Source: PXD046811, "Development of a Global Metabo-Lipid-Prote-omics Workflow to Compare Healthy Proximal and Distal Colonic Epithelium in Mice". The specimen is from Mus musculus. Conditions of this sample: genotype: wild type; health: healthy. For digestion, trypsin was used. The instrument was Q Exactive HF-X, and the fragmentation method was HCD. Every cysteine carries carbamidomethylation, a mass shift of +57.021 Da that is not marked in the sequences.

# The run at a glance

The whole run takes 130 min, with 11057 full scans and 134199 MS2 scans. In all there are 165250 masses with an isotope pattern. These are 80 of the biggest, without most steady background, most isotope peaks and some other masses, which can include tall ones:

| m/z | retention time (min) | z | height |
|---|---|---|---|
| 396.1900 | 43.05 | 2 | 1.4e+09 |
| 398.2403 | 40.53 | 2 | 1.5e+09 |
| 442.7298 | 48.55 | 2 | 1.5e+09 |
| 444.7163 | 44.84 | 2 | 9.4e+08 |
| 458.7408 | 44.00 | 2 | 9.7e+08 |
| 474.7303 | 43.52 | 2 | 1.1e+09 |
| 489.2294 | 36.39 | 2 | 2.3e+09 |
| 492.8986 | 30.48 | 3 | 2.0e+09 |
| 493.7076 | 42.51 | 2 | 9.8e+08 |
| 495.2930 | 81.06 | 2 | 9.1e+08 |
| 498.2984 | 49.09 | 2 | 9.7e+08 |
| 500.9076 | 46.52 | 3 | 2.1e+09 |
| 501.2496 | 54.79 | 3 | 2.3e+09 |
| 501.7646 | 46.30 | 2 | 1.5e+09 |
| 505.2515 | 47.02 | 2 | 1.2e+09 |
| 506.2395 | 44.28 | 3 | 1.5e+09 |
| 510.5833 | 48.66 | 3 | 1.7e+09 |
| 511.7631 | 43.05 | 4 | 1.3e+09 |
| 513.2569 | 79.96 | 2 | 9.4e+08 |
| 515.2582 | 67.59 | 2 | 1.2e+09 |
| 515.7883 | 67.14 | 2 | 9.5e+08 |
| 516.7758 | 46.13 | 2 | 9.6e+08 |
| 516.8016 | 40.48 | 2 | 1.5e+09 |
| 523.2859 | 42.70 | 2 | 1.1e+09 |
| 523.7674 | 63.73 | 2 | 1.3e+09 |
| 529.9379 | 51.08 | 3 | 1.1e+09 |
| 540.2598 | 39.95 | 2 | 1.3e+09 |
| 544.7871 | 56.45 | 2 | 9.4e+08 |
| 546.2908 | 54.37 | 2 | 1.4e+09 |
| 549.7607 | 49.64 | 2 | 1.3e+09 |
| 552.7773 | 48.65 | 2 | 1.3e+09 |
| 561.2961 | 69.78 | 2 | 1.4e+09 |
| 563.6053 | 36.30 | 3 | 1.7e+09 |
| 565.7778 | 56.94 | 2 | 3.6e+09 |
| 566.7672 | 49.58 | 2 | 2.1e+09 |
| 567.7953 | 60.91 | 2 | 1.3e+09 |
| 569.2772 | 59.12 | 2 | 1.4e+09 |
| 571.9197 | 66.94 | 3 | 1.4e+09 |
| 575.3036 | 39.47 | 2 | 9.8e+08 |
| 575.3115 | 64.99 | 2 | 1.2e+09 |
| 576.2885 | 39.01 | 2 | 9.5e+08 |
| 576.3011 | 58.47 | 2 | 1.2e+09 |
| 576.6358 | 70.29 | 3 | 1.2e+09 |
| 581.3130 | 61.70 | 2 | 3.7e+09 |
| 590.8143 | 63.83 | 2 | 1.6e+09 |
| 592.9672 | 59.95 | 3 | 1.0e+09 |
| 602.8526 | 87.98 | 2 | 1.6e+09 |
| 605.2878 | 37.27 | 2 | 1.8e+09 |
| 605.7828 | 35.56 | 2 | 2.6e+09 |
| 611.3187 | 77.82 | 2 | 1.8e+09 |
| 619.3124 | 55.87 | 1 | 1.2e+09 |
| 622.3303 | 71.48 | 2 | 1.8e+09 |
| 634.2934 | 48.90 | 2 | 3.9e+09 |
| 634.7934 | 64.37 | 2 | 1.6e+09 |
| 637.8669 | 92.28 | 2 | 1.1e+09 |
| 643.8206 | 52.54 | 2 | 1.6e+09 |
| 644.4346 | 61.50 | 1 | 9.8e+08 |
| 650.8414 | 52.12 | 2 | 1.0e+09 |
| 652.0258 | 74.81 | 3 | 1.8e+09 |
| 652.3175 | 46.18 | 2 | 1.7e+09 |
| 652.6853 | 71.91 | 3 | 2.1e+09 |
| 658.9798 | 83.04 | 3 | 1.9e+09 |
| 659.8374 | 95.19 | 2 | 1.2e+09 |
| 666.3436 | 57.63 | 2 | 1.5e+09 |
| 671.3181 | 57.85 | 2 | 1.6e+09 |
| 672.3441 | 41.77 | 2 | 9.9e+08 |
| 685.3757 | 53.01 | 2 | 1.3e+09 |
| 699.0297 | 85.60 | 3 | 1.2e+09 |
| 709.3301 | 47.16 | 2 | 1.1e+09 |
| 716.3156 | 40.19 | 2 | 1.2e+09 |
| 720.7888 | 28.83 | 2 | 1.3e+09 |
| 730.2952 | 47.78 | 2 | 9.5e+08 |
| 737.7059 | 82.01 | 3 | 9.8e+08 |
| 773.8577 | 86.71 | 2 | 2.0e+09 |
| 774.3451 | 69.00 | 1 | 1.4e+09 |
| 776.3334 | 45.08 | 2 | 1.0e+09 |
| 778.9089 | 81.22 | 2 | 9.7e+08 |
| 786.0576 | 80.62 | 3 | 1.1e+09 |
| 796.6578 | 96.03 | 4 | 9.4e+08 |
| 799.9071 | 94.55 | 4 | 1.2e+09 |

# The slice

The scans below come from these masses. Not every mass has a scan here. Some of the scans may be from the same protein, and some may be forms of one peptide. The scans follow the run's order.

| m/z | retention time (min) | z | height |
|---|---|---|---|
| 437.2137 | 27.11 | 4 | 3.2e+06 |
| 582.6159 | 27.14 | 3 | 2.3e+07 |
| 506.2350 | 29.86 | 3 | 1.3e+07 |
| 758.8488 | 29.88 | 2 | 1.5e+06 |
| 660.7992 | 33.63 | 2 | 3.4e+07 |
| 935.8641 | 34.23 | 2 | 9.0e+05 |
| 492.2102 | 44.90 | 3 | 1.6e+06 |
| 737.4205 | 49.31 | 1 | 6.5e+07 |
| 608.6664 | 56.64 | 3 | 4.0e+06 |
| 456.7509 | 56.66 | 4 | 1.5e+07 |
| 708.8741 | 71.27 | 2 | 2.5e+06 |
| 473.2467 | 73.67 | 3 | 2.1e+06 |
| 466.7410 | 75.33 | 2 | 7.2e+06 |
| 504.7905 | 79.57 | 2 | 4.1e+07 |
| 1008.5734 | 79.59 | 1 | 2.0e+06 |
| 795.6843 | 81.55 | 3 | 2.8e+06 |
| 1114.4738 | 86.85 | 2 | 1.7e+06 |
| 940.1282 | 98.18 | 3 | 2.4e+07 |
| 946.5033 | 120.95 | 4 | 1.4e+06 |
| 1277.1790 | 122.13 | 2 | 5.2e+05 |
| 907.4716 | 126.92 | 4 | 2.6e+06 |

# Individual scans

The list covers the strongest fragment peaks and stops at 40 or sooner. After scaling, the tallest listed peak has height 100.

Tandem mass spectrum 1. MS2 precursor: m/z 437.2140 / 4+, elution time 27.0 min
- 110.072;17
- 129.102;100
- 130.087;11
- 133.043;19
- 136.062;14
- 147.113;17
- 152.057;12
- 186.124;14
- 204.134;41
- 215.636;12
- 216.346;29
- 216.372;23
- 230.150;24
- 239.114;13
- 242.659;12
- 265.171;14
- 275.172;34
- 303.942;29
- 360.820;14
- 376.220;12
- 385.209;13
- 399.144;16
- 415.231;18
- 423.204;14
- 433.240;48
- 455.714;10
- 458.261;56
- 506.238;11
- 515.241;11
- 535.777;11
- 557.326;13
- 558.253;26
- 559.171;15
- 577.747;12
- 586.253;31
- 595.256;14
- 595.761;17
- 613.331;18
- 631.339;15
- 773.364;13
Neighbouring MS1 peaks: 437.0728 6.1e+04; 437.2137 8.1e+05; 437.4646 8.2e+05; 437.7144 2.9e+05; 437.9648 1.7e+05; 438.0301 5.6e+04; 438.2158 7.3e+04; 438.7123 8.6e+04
Rank 1: TKEVVCTHCPTGTAGK [very strong, 99%]
From: Laminin subunit gamma-1 (Lamc1, P02468)
Fragment assignments:
ion	m/z
imm H	110.072
y1-H2O	129.102
y1-NH3	130.087
imm C(cam)	133.043
y1	147.113
y2-H2O	186.124
y2	204.134
b2	230.150
int. TH	239.114
y3	275.172
y4	376.220
int. CTH	399.144
y5-H2O	415.231
y5	433.240
y9-H2O 2+	455.714
b4	458.261
y14 3+	506.238
y10 2+	515.241
b5	557.326
b9 2+	558.253
int. CTHC	559.171
y11-H2O 2+	586.253
y11 2+	595.256
y11 2+ isotope	595.761
y7-H2O	613.331
y7	631.339
y8-H2O	773.364

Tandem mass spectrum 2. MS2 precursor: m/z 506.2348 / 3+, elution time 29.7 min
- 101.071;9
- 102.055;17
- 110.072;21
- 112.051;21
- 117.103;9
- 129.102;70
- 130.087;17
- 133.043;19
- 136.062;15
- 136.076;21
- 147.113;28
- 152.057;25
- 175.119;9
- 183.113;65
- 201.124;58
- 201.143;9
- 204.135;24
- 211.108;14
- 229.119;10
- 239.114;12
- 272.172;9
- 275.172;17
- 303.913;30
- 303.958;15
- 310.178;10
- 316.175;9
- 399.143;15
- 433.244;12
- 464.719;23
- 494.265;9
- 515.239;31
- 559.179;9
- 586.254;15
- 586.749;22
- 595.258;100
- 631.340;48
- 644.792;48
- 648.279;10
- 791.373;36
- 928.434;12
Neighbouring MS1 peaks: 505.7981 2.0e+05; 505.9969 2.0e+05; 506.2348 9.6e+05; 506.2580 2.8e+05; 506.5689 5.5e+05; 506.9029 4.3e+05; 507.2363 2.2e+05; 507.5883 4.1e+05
Compared with scan 1, this peptide measures about 229.14 Da lighter. The peaks in common include scan 1's y1, y2, y3, y5, y7, y10 2+ and y11 2+. Shifted by that mass: scan 1's b4 to 229.119 (b2 here).
Rank 1: EVVCTHCPTGTAGK [very strong, 99%]
From: Laminin subunit gamma-1 (Lamc1, P02468)
Fragment assignments:
ion	m/z
a1	102.055
imm H	110.072
y1-H2O	129.102
y1-NH3	130.087
imm C(cam)	133.043
y1	147.113
a2	201.124
y2	204.135
b2-H2O	211.108
b2	229.119
int. TH	239.114
y3	275.172
b3-H2O	310.178
y7 2+	316.175
int. CTH	399.143
y5	433.244
y9 2+	464.719
y10 2+	515.239
int. CTHC	559.179
y11-H2O 2+	586.254
y11-NH3 2+	586.749
y11 2+	595.258
y7	631.340
y12 2+	644.792
b12-H2O 2+	648.279
y8	791.373
y9	928.434

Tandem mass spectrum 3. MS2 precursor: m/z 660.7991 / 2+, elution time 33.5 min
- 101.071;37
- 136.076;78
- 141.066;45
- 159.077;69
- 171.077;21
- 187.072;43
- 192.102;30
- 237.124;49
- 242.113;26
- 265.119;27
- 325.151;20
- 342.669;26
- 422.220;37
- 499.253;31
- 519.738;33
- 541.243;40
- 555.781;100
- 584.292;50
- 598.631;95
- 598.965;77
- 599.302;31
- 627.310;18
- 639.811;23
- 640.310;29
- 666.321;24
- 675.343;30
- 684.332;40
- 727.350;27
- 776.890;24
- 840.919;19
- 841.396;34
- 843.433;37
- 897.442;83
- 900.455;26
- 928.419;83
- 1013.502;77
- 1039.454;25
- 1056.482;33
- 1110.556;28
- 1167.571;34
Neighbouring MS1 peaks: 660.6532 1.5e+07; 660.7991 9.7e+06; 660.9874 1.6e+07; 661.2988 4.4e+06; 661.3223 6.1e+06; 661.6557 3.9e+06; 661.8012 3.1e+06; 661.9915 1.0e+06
Rank 1: YTQSNSVCYAK [very strong, 99%]
From: Bifunctional purine biosynthesis protein ATIC (Atic, Q9CWJ9)
Fragment assignments:
ion	m/z
imm Q	101.071
imm Y	136.076
a2	237.124
b2	265.119
y9-H2O 2+	519.738
y4	541.243
y5	640.310
y6	727.350
y7	841.396
y8	928.419
y9-NH3	1039.454
y9	1056.482

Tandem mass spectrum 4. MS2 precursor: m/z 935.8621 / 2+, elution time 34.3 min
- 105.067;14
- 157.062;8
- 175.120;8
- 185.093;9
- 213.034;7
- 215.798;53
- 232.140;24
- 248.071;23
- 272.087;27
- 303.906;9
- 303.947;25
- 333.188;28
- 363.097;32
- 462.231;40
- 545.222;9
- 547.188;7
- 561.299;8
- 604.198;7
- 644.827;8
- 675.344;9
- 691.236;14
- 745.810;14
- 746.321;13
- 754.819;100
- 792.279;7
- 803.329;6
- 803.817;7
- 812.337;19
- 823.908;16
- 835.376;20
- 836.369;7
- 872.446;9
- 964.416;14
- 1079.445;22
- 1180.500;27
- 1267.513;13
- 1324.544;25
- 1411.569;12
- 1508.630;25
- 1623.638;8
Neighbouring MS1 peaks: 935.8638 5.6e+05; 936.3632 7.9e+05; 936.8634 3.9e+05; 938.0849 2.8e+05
Rank 1: SCDPSGSTDECNVETGR [very strong, 99%]
From: a variant or close relative of Laminin subunit gamma-1 (Lamc1, P02468)
Fragment assignments:
ion	m/z
y1	175.120
int. PS	185.093
y2	232.140
b2	248.071
y3	333.188
b3	363.097
y4	462.231
int. PSGSTD	545.222
b5	547.188
y5	561.299
b6	604.198
y6	675.344
b7	691.236
y14-H2O 2+	745.810
y14 2+	754.819
b8	792.279
y15-H2O 2+	803.329
y15-NH3 2+	803.817
y15 2+	812.337
y7	835.376
y8	964.416
y9	1079.445
y10	1180.500
y11	1267.513
y12	1324.544
y13	1411.569
y14	1508.630
y15	1623.638

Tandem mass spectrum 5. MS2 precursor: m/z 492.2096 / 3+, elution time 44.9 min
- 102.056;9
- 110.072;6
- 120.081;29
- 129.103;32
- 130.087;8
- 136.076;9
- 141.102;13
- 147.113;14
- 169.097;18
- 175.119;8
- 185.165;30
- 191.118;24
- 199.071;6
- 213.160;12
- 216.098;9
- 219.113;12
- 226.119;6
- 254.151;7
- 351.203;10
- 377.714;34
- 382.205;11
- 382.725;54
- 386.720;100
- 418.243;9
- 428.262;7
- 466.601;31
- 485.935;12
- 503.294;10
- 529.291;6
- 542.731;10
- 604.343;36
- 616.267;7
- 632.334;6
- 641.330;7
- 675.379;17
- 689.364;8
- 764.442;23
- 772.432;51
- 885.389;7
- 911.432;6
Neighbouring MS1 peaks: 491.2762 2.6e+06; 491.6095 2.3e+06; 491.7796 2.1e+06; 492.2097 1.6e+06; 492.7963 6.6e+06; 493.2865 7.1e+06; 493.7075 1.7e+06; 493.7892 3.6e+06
Rank 1: NEFDKLM(+15.99)CNCK [strong, 90%]
From: Laminin subunit gamma-1 (Lamc1, P02468)
Fragment assignments:
ion	m/z
imm E	102.056
imm F	120.081
y1-H2O	129.103
y1-NH3	130.087
y1	147.113
a2	216.098
y8 2+	542.731
y9 2+	616.267
Another precursor seems to contribute: LVPATSVAAR [z=2] - y1 175.119, b2 213.160, y5 503.294, y6 604.343, y7 675.379, y8 772.432

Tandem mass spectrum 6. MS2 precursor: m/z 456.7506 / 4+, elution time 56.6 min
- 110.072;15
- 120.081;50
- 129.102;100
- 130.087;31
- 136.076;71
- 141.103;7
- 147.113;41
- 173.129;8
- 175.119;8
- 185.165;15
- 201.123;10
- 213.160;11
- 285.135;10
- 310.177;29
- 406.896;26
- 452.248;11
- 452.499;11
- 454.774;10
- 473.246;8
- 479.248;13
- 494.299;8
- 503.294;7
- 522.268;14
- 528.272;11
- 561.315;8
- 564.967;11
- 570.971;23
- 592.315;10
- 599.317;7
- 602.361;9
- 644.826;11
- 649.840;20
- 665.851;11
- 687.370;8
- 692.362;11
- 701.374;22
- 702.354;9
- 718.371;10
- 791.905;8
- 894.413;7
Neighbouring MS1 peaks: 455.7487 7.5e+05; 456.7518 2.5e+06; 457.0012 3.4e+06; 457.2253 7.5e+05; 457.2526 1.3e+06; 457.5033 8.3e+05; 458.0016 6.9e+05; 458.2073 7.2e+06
Rank 1: LKFHTSRPESFAIYK [very strong, 99%]
From: Laminin subunit gamma-1 (Lamc1, P02468) (or a close relative)
Fragment assignments:
ion	m/z
imm H	110.072
imm F	120.081
y1-H2O	129.102
y1-NH3	130.087
imm Y	136.076
y1	147.113
int. FH	285.135
y2	310.177
precursor-H2O 4+	452.248
precursor-NH3 4+	452.499
y12 3+	479.248
y4	494.299
y13 3+	528.272
y14 3+	570.971
b10 2+	592.315
y10 2+	599.317
y11 2+	649.840
b11 2+	665.851
b12-H2O 2+	692.362
b12 2+	701.374
y12 2+	718.371
y13 2+	791.905

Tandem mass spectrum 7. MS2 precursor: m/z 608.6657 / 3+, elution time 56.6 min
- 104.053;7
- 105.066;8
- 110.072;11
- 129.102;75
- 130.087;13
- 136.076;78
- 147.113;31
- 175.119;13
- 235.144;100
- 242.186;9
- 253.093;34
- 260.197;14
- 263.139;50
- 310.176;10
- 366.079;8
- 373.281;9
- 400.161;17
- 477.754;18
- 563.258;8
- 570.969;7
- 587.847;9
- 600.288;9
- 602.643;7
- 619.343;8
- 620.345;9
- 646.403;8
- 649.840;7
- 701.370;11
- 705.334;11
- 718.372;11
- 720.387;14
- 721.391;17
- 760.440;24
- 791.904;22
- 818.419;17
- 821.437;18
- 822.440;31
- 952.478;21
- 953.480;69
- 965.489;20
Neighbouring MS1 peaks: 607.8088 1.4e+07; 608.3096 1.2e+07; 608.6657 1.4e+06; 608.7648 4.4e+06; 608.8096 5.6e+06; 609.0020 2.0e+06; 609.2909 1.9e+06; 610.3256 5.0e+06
The same neutral mass as scan 6, at another charge and at about the same time. Recurring here: that scan's b12 2+, y1, y2, y11 2+, y12 2+, y13 2+ and y14 3+.
Rank 1: LKFHTSRPESFAIYK [very strong, 99%]
From: Laminin subunit gamma-1 (Lamc1, P02468) (or a close relative)
Fragment assignments:
ion	m/z
imm H	110.072
y1-H2O	129.102
y1-NH3	130.087
imm Y	136.076
y1	147.113
b2	242.186
y2	310.176
y8 2+	477.754
y14 3+	570.969
y11 2+	649.840
b12 2+	701.370
y12 2+	718.372
y13 2+	791.904
Another precursor seems to contribute: YVMTTTTLER [z=2] - y1 175.119, b2 263.139, y5 619.343, y6 720.387, y7 821.437, y8 952.478

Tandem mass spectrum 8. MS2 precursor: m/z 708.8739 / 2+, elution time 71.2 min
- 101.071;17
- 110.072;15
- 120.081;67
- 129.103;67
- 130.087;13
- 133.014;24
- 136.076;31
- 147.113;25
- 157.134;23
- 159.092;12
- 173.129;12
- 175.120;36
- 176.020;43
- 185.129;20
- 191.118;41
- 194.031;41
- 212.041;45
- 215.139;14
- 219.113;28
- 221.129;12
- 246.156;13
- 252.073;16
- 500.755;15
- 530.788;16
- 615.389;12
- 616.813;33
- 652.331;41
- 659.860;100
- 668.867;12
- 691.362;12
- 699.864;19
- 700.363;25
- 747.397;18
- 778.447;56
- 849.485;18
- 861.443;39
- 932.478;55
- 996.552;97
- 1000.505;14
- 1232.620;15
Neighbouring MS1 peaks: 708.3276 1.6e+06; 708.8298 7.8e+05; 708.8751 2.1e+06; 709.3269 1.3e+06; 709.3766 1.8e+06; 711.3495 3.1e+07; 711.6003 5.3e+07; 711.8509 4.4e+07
Rank 1: LAGDKANSWWLR [very strong, 99%]
From: Bifunctional purine biosynthesis protein ATIC (Atic, Q9CWJ9)
Fragment assignments:
ion	m/z
a2	157.134
imm W	159.092
y1	175.120
b2	185.129
y8 2+	530.788
y10 2+	616.813
y11 2+	652.331
precursor-H2O 2+	699.864
precursor-NH3 2+	700.363
y5	747.397
y6	861.443
y7	932.478
y10	1232.620

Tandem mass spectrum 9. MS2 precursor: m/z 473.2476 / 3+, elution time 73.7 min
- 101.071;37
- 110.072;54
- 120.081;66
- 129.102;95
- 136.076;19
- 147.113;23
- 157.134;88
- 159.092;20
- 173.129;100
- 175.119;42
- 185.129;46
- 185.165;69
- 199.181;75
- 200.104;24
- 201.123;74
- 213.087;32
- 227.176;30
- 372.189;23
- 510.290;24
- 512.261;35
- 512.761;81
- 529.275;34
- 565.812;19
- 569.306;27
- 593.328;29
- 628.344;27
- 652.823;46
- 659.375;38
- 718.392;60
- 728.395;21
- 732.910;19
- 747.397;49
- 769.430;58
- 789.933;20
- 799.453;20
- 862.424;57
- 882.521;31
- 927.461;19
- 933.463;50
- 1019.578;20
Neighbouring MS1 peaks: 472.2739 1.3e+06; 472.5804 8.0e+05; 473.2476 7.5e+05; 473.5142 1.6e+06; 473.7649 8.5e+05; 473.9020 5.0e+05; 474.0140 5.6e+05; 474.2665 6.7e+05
Against scan 8, the neutral mass is about 0.99 Da heavier. Recurring here: that scan's b2, y1 and y5. Moved by the same mass, divided by the ion's charge: scan 8's y6 to 862.424, y7 to 933.463, y11 2+ to 652.823.
Rank 1: LAGDKAN(+0.98)SWWLR [very strong, 99%]
From: Bifunctional purine biosynthesis protein ATIC (Atic, Q9CWJ9)
Fragment assignments:
ion	m/z
a2	157.134
imm W	159.092
y1	175.119
b2	185.129
int. AGDK	372.189
y11 2+	652.823
y5	747.397
y6	862.424
y7	933.463

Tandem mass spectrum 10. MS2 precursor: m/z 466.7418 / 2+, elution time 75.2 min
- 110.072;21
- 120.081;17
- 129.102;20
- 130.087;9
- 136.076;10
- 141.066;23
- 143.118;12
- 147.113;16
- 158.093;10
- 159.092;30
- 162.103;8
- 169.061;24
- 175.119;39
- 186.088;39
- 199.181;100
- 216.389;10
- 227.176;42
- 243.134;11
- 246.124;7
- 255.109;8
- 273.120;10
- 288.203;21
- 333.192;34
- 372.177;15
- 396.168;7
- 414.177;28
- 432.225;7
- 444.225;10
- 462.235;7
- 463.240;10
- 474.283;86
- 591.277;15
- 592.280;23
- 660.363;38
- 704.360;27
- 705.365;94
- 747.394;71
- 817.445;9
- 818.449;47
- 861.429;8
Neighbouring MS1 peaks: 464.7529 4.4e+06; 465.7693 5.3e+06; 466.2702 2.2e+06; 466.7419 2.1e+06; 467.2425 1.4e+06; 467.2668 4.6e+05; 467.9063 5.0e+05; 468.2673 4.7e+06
Rank 1: ANSWWLR [very strong, 99%]
From: Bifunctional purine biosynthesis protein ATIC (Atic, Q9CWJ9)
Fragment assignments:
ion	m/z
a2	158.093
imm W	159.092
b2-NH3	169.061
y1	175.119
b2	186.088
b3-H2O	255.109
b3	273.120
y2	288.203
y3	474.283
y4	660.363
y5	747.394
Another precursor seems to contribute: ILIEEWK [z=2] - y1 147.113, b2 227.176, y2 333.192, y3 462.235, y4 591.277, y5 704.360, y6 817.445

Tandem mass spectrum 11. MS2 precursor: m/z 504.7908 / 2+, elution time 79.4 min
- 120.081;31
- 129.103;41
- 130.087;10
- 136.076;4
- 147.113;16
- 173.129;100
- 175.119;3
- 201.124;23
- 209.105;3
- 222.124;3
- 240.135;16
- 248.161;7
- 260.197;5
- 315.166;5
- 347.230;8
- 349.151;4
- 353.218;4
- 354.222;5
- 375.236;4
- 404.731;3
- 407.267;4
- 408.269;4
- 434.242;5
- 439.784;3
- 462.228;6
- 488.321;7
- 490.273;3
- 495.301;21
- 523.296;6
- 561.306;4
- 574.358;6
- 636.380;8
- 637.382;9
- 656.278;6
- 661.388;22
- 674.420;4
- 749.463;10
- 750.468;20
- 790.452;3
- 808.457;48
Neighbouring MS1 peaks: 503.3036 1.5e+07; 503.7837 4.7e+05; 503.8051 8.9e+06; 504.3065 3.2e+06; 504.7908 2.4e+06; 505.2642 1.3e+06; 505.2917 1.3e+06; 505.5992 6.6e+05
Rank 1: SLFSNIVTK [very strong, 99%]
From: Bifunctional purine biosynthesis protein ATIC (Atic, Q9CWJ9)
Fragment assignments:
ion	m/z
imm F	120.081
y1-H2O	129.103
y1-NH3	130.087
y1	147.113
a2	173.129
b2	201.124
y2	248.161
int. SNI	315.166
y3	347.230
int. FSN	349.151
y7 2+	404.731
y5	574.358
y6	661.388
y7-H2O	790.452
y7	808.457
Another precursor seems to contribute: AHNAFDPSSVLLSR [z=3] - y1 175.119, b2 209.105, y3 375.236, y4 488.321, b6 656.278, y6 674.420

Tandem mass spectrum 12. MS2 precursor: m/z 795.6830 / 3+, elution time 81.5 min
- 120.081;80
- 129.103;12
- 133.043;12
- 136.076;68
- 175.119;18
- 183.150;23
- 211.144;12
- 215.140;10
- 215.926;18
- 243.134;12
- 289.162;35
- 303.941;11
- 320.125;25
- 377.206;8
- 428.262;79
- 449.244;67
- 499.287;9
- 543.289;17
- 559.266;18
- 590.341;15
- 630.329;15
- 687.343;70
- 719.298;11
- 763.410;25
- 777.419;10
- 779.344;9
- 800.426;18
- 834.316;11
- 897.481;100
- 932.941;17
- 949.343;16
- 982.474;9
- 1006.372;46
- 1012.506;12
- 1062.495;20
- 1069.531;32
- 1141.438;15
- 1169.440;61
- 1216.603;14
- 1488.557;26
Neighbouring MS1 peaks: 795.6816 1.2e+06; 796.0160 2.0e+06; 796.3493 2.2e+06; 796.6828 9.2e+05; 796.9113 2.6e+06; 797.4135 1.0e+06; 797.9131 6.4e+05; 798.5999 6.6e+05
Rank 1: RCELCDDGYFGDPLGSN(+0.98)GPVR [very strong, 99%]
From: Laminin subunit gamma-1 (Lamc1, P02468)
Fragment assignments:
ion	m/z
imm F	120.081
imm C(cam)	133.043
imm Y	136.076
y1	175.119
int. PL-CO	183.150
int. PL	211.144
int. EL-CO	215.140
int. EL	243.134
int. FGD	320.125
y4	428.262
y9 2+	449.244
y5	543.289
b4	559.266
y7	687.343
b5	719.298
y8	800.426
y9	897.481
b7	949.343
b8	1006.372
y10	1012.506
y11	1069.531
a9	1141.438
b9	1169.440
y12	1216.603
b12	1488.557

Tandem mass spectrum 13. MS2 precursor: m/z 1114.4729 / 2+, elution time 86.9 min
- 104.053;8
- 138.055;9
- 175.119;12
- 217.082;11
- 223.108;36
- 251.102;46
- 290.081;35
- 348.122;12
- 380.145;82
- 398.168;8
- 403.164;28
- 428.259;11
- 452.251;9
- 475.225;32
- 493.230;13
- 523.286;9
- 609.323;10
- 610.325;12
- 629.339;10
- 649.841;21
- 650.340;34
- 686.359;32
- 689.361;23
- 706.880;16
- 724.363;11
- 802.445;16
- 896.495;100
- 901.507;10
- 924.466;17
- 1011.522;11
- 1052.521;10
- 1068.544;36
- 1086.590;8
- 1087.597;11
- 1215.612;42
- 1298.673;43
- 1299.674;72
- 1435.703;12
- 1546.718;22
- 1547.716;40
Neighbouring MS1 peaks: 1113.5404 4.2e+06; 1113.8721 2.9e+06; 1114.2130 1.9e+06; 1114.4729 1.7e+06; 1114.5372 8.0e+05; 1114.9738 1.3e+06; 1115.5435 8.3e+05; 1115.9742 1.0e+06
Rank 1: CELCDDGYFGDPLGSNGPVR [very strong, 99%]
From: Laminin subunit gamma-1 (Lamc1, P02468)
Fragment assignments:
ion	m/z
y1	175.119
b2	290.081
b3	403.164
y4	428.259
y6	629.339
y7	686.359
y9	896.495
y10	1011.522
y11	1068.544
y12	1215.612
y14	1435.703

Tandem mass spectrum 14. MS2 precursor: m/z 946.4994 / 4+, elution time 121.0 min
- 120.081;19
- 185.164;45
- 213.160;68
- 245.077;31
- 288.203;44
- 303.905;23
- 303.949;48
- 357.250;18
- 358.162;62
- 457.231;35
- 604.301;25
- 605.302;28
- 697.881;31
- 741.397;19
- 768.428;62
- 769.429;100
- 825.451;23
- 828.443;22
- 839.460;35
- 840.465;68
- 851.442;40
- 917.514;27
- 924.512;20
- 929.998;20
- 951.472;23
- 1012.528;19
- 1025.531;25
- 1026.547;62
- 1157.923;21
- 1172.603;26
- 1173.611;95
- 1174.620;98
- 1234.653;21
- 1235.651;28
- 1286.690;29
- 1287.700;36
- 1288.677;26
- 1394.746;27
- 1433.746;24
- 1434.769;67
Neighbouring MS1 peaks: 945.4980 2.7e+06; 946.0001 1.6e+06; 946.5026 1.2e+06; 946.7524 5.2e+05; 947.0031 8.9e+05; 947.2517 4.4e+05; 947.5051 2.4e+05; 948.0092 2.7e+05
Rank 1: RSGVAYIVAPSGSTADKVVIEACDELGIVLAHTDLR [weak, 60%]
From: Bifunctional purine biosynthesis protein ATIC (Atic, Q9CWJ9), if the peptide is right
Fragment assignments:
ion	m/z
y2	288.203
y7	825.451
b9	917.514
y8	924.512
b19 2+	929.998
y18 2+	1012.528
y21-H2O 2+	1174.620
y27 2+	1433.746
y13-NH3	1434.769

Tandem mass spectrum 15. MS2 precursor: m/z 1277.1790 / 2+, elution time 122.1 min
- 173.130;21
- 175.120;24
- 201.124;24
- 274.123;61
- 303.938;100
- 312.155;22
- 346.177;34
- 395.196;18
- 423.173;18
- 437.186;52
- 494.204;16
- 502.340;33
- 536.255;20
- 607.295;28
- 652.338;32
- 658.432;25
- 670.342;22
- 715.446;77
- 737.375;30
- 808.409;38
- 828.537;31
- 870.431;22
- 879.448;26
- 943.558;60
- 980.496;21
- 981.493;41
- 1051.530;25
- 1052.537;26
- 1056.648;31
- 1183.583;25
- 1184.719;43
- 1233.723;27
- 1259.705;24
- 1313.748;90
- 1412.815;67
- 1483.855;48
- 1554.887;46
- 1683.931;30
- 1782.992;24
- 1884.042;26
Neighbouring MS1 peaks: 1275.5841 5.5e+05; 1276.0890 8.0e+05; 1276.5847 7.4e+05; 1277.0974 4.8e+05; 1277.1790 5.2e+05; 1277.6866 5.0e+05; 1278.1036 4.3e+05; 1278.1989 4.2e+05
Rank 1: TVASPDVTVEAAVEQIDIGGVTLLR [strong, 90%]
From: Bifunctional purine biosynthesis protein ATIC (Atic, Q9CWJ9)
Fragment assignments:
ion	m/z
a2	173.130
y1	175.120
b2	201.124
int. PDV	312.155
y4	502.340
b7-H2O	652.338
y6	658.432
b7	670.342
y7	715.446
y8	828.537
y9	943.558
b10-H2O	981.493
b11-H2O	1052.537
y10	1056.648
y11	1184.719
y12	1313.748
y13	1412.815
y14	1483.855
y15	1554.887
y16	1683.931
y17	1782.992
y18	1884.042

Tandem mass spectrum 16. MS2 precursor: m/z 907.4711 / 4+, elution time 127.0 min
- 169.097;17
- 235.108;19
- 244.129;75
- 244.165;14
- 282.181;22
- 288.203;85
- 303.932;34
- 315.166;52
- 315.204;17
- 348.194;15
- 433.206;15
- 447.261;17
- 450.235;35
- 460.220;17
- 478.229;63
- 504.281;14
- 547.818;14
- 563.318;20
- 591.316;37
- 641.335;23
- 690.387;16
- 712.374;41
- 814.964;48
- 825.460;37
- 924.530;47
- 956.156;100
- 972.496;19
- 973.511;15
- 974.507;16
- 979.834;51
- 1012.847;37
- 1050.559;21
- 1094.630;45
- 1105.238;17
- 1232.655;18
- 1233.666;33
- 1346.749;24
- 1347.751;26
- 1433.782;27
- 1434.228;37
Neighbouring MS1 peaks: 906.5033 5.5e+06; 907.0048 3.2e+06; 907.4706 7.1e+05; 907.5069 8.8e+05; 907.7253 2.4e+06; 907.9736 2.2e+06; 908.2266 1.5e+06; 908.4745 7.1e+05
Rank 1: SGVAYIVAPSGSTADKVVIEACDELGIVLAHTDLR [strong, 90%]
From: Bifunctional purine biosynthesis protein ATIC (Atic, Q9CWJ9)
Fragment assignments:
ion	m/z
int. AP	169.097
int. AY	235.108
b3	244.129
y2	288.203
b4	315.166
int. AYI	348.194
int. VAYI	447.261
a5	450.235
b5-H2O	460.220
b5	478.229
y4	504.281
y10 2+	547.818
a6	563.318
b6	591.316
y5	641.335
b7	690.387
y6	712.374
y7	825.460
y8	924.530
y27 3+	956.156
y28 3+	979.834
y29 3+	1012.847
y30 3+	1050.559
y10	1094.630
y13-H2O	1433.782

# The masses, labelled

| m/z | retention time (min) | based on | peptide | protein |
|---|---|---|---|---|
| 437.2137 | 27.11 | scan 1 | TKEVVCTHCPTGTAGK | Lamc1 |
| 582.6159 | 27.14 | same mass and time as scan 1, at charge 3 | TKEVVCTHCPTGTAGK | Lamc1 |
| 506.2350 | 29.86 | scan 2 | EVVCTHCPTGTAGK | Lamc1 |
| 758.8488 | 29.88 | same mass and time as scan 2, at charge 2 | EVVCTHCPTGTAGK | Lamc1 |
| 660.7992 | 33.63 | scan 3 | YTQSNSVCYAK | Atic |
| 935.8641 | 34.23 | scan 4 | SCDPSGSTDECNVETGR | a variant or close relative of Lamc1 |
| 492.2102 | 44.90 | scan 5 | NEFDKLM(+15.99)CNCK | Lamc1 |
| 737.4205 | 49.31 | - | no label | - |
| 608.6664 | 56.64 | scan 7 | LKFHTSRPESFAIYK | Lamc1 (or a close relative) |
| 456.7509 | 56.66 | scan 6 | LKFHTSRPESFAIYK | Lamc1 (or a close relative) |
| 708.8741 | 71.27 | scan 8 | LAGDKANSWWLR | Atic |
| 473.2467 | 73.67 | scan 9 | LAGDKAN(+0.98)SWWLR | Atic |
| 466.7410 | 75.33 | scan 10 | ANSWWLR | Atic |
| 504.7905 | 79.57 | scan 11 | SLFSNIVTK | Atic |
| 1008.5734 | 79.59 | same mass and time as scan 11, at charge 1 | SLFSNIVTK | Atic |
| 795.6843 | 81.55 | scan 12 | RCELCDDGYFGDPLGSN(+0.98)GPVR | Lamc1 |
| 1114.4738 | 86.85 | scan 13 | CELCDDGYFGDPLGSNGPVR | Lamc1 |
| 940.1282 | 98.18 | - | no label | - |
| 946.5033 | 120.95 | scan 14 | RSGVAYIVAPSGSTADKVVIEACDELGIVLAHTDLR (uncertain) | Atic, if the peptide is right |
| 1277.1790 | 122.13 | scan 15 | TVASPDVTVEAAVEQIDIGGVTLLR | Atic |
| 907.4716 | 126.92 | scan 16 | SGVAYIVAPSGSTADKVVIEACDELGIVLAHTDLR | Atic |

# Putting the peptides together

- Scans 1, 2, 4, 5, 6, 7, 12 and 13: 7 peptides of Laminin subunit gamma-1 (Lamc1, P02468) or of its close relatives.
- Scans 3, 8, 9, 10, 11, 15 and 16: 6 peptides of Bifunctional purine biosynthesis protein ATIC (Atic, Q9CWJ9). These scans cover residues 109-133, 398-406, 427-437, 457-468 and 554-588 of its 592 residues. Scan 14 may belong here too.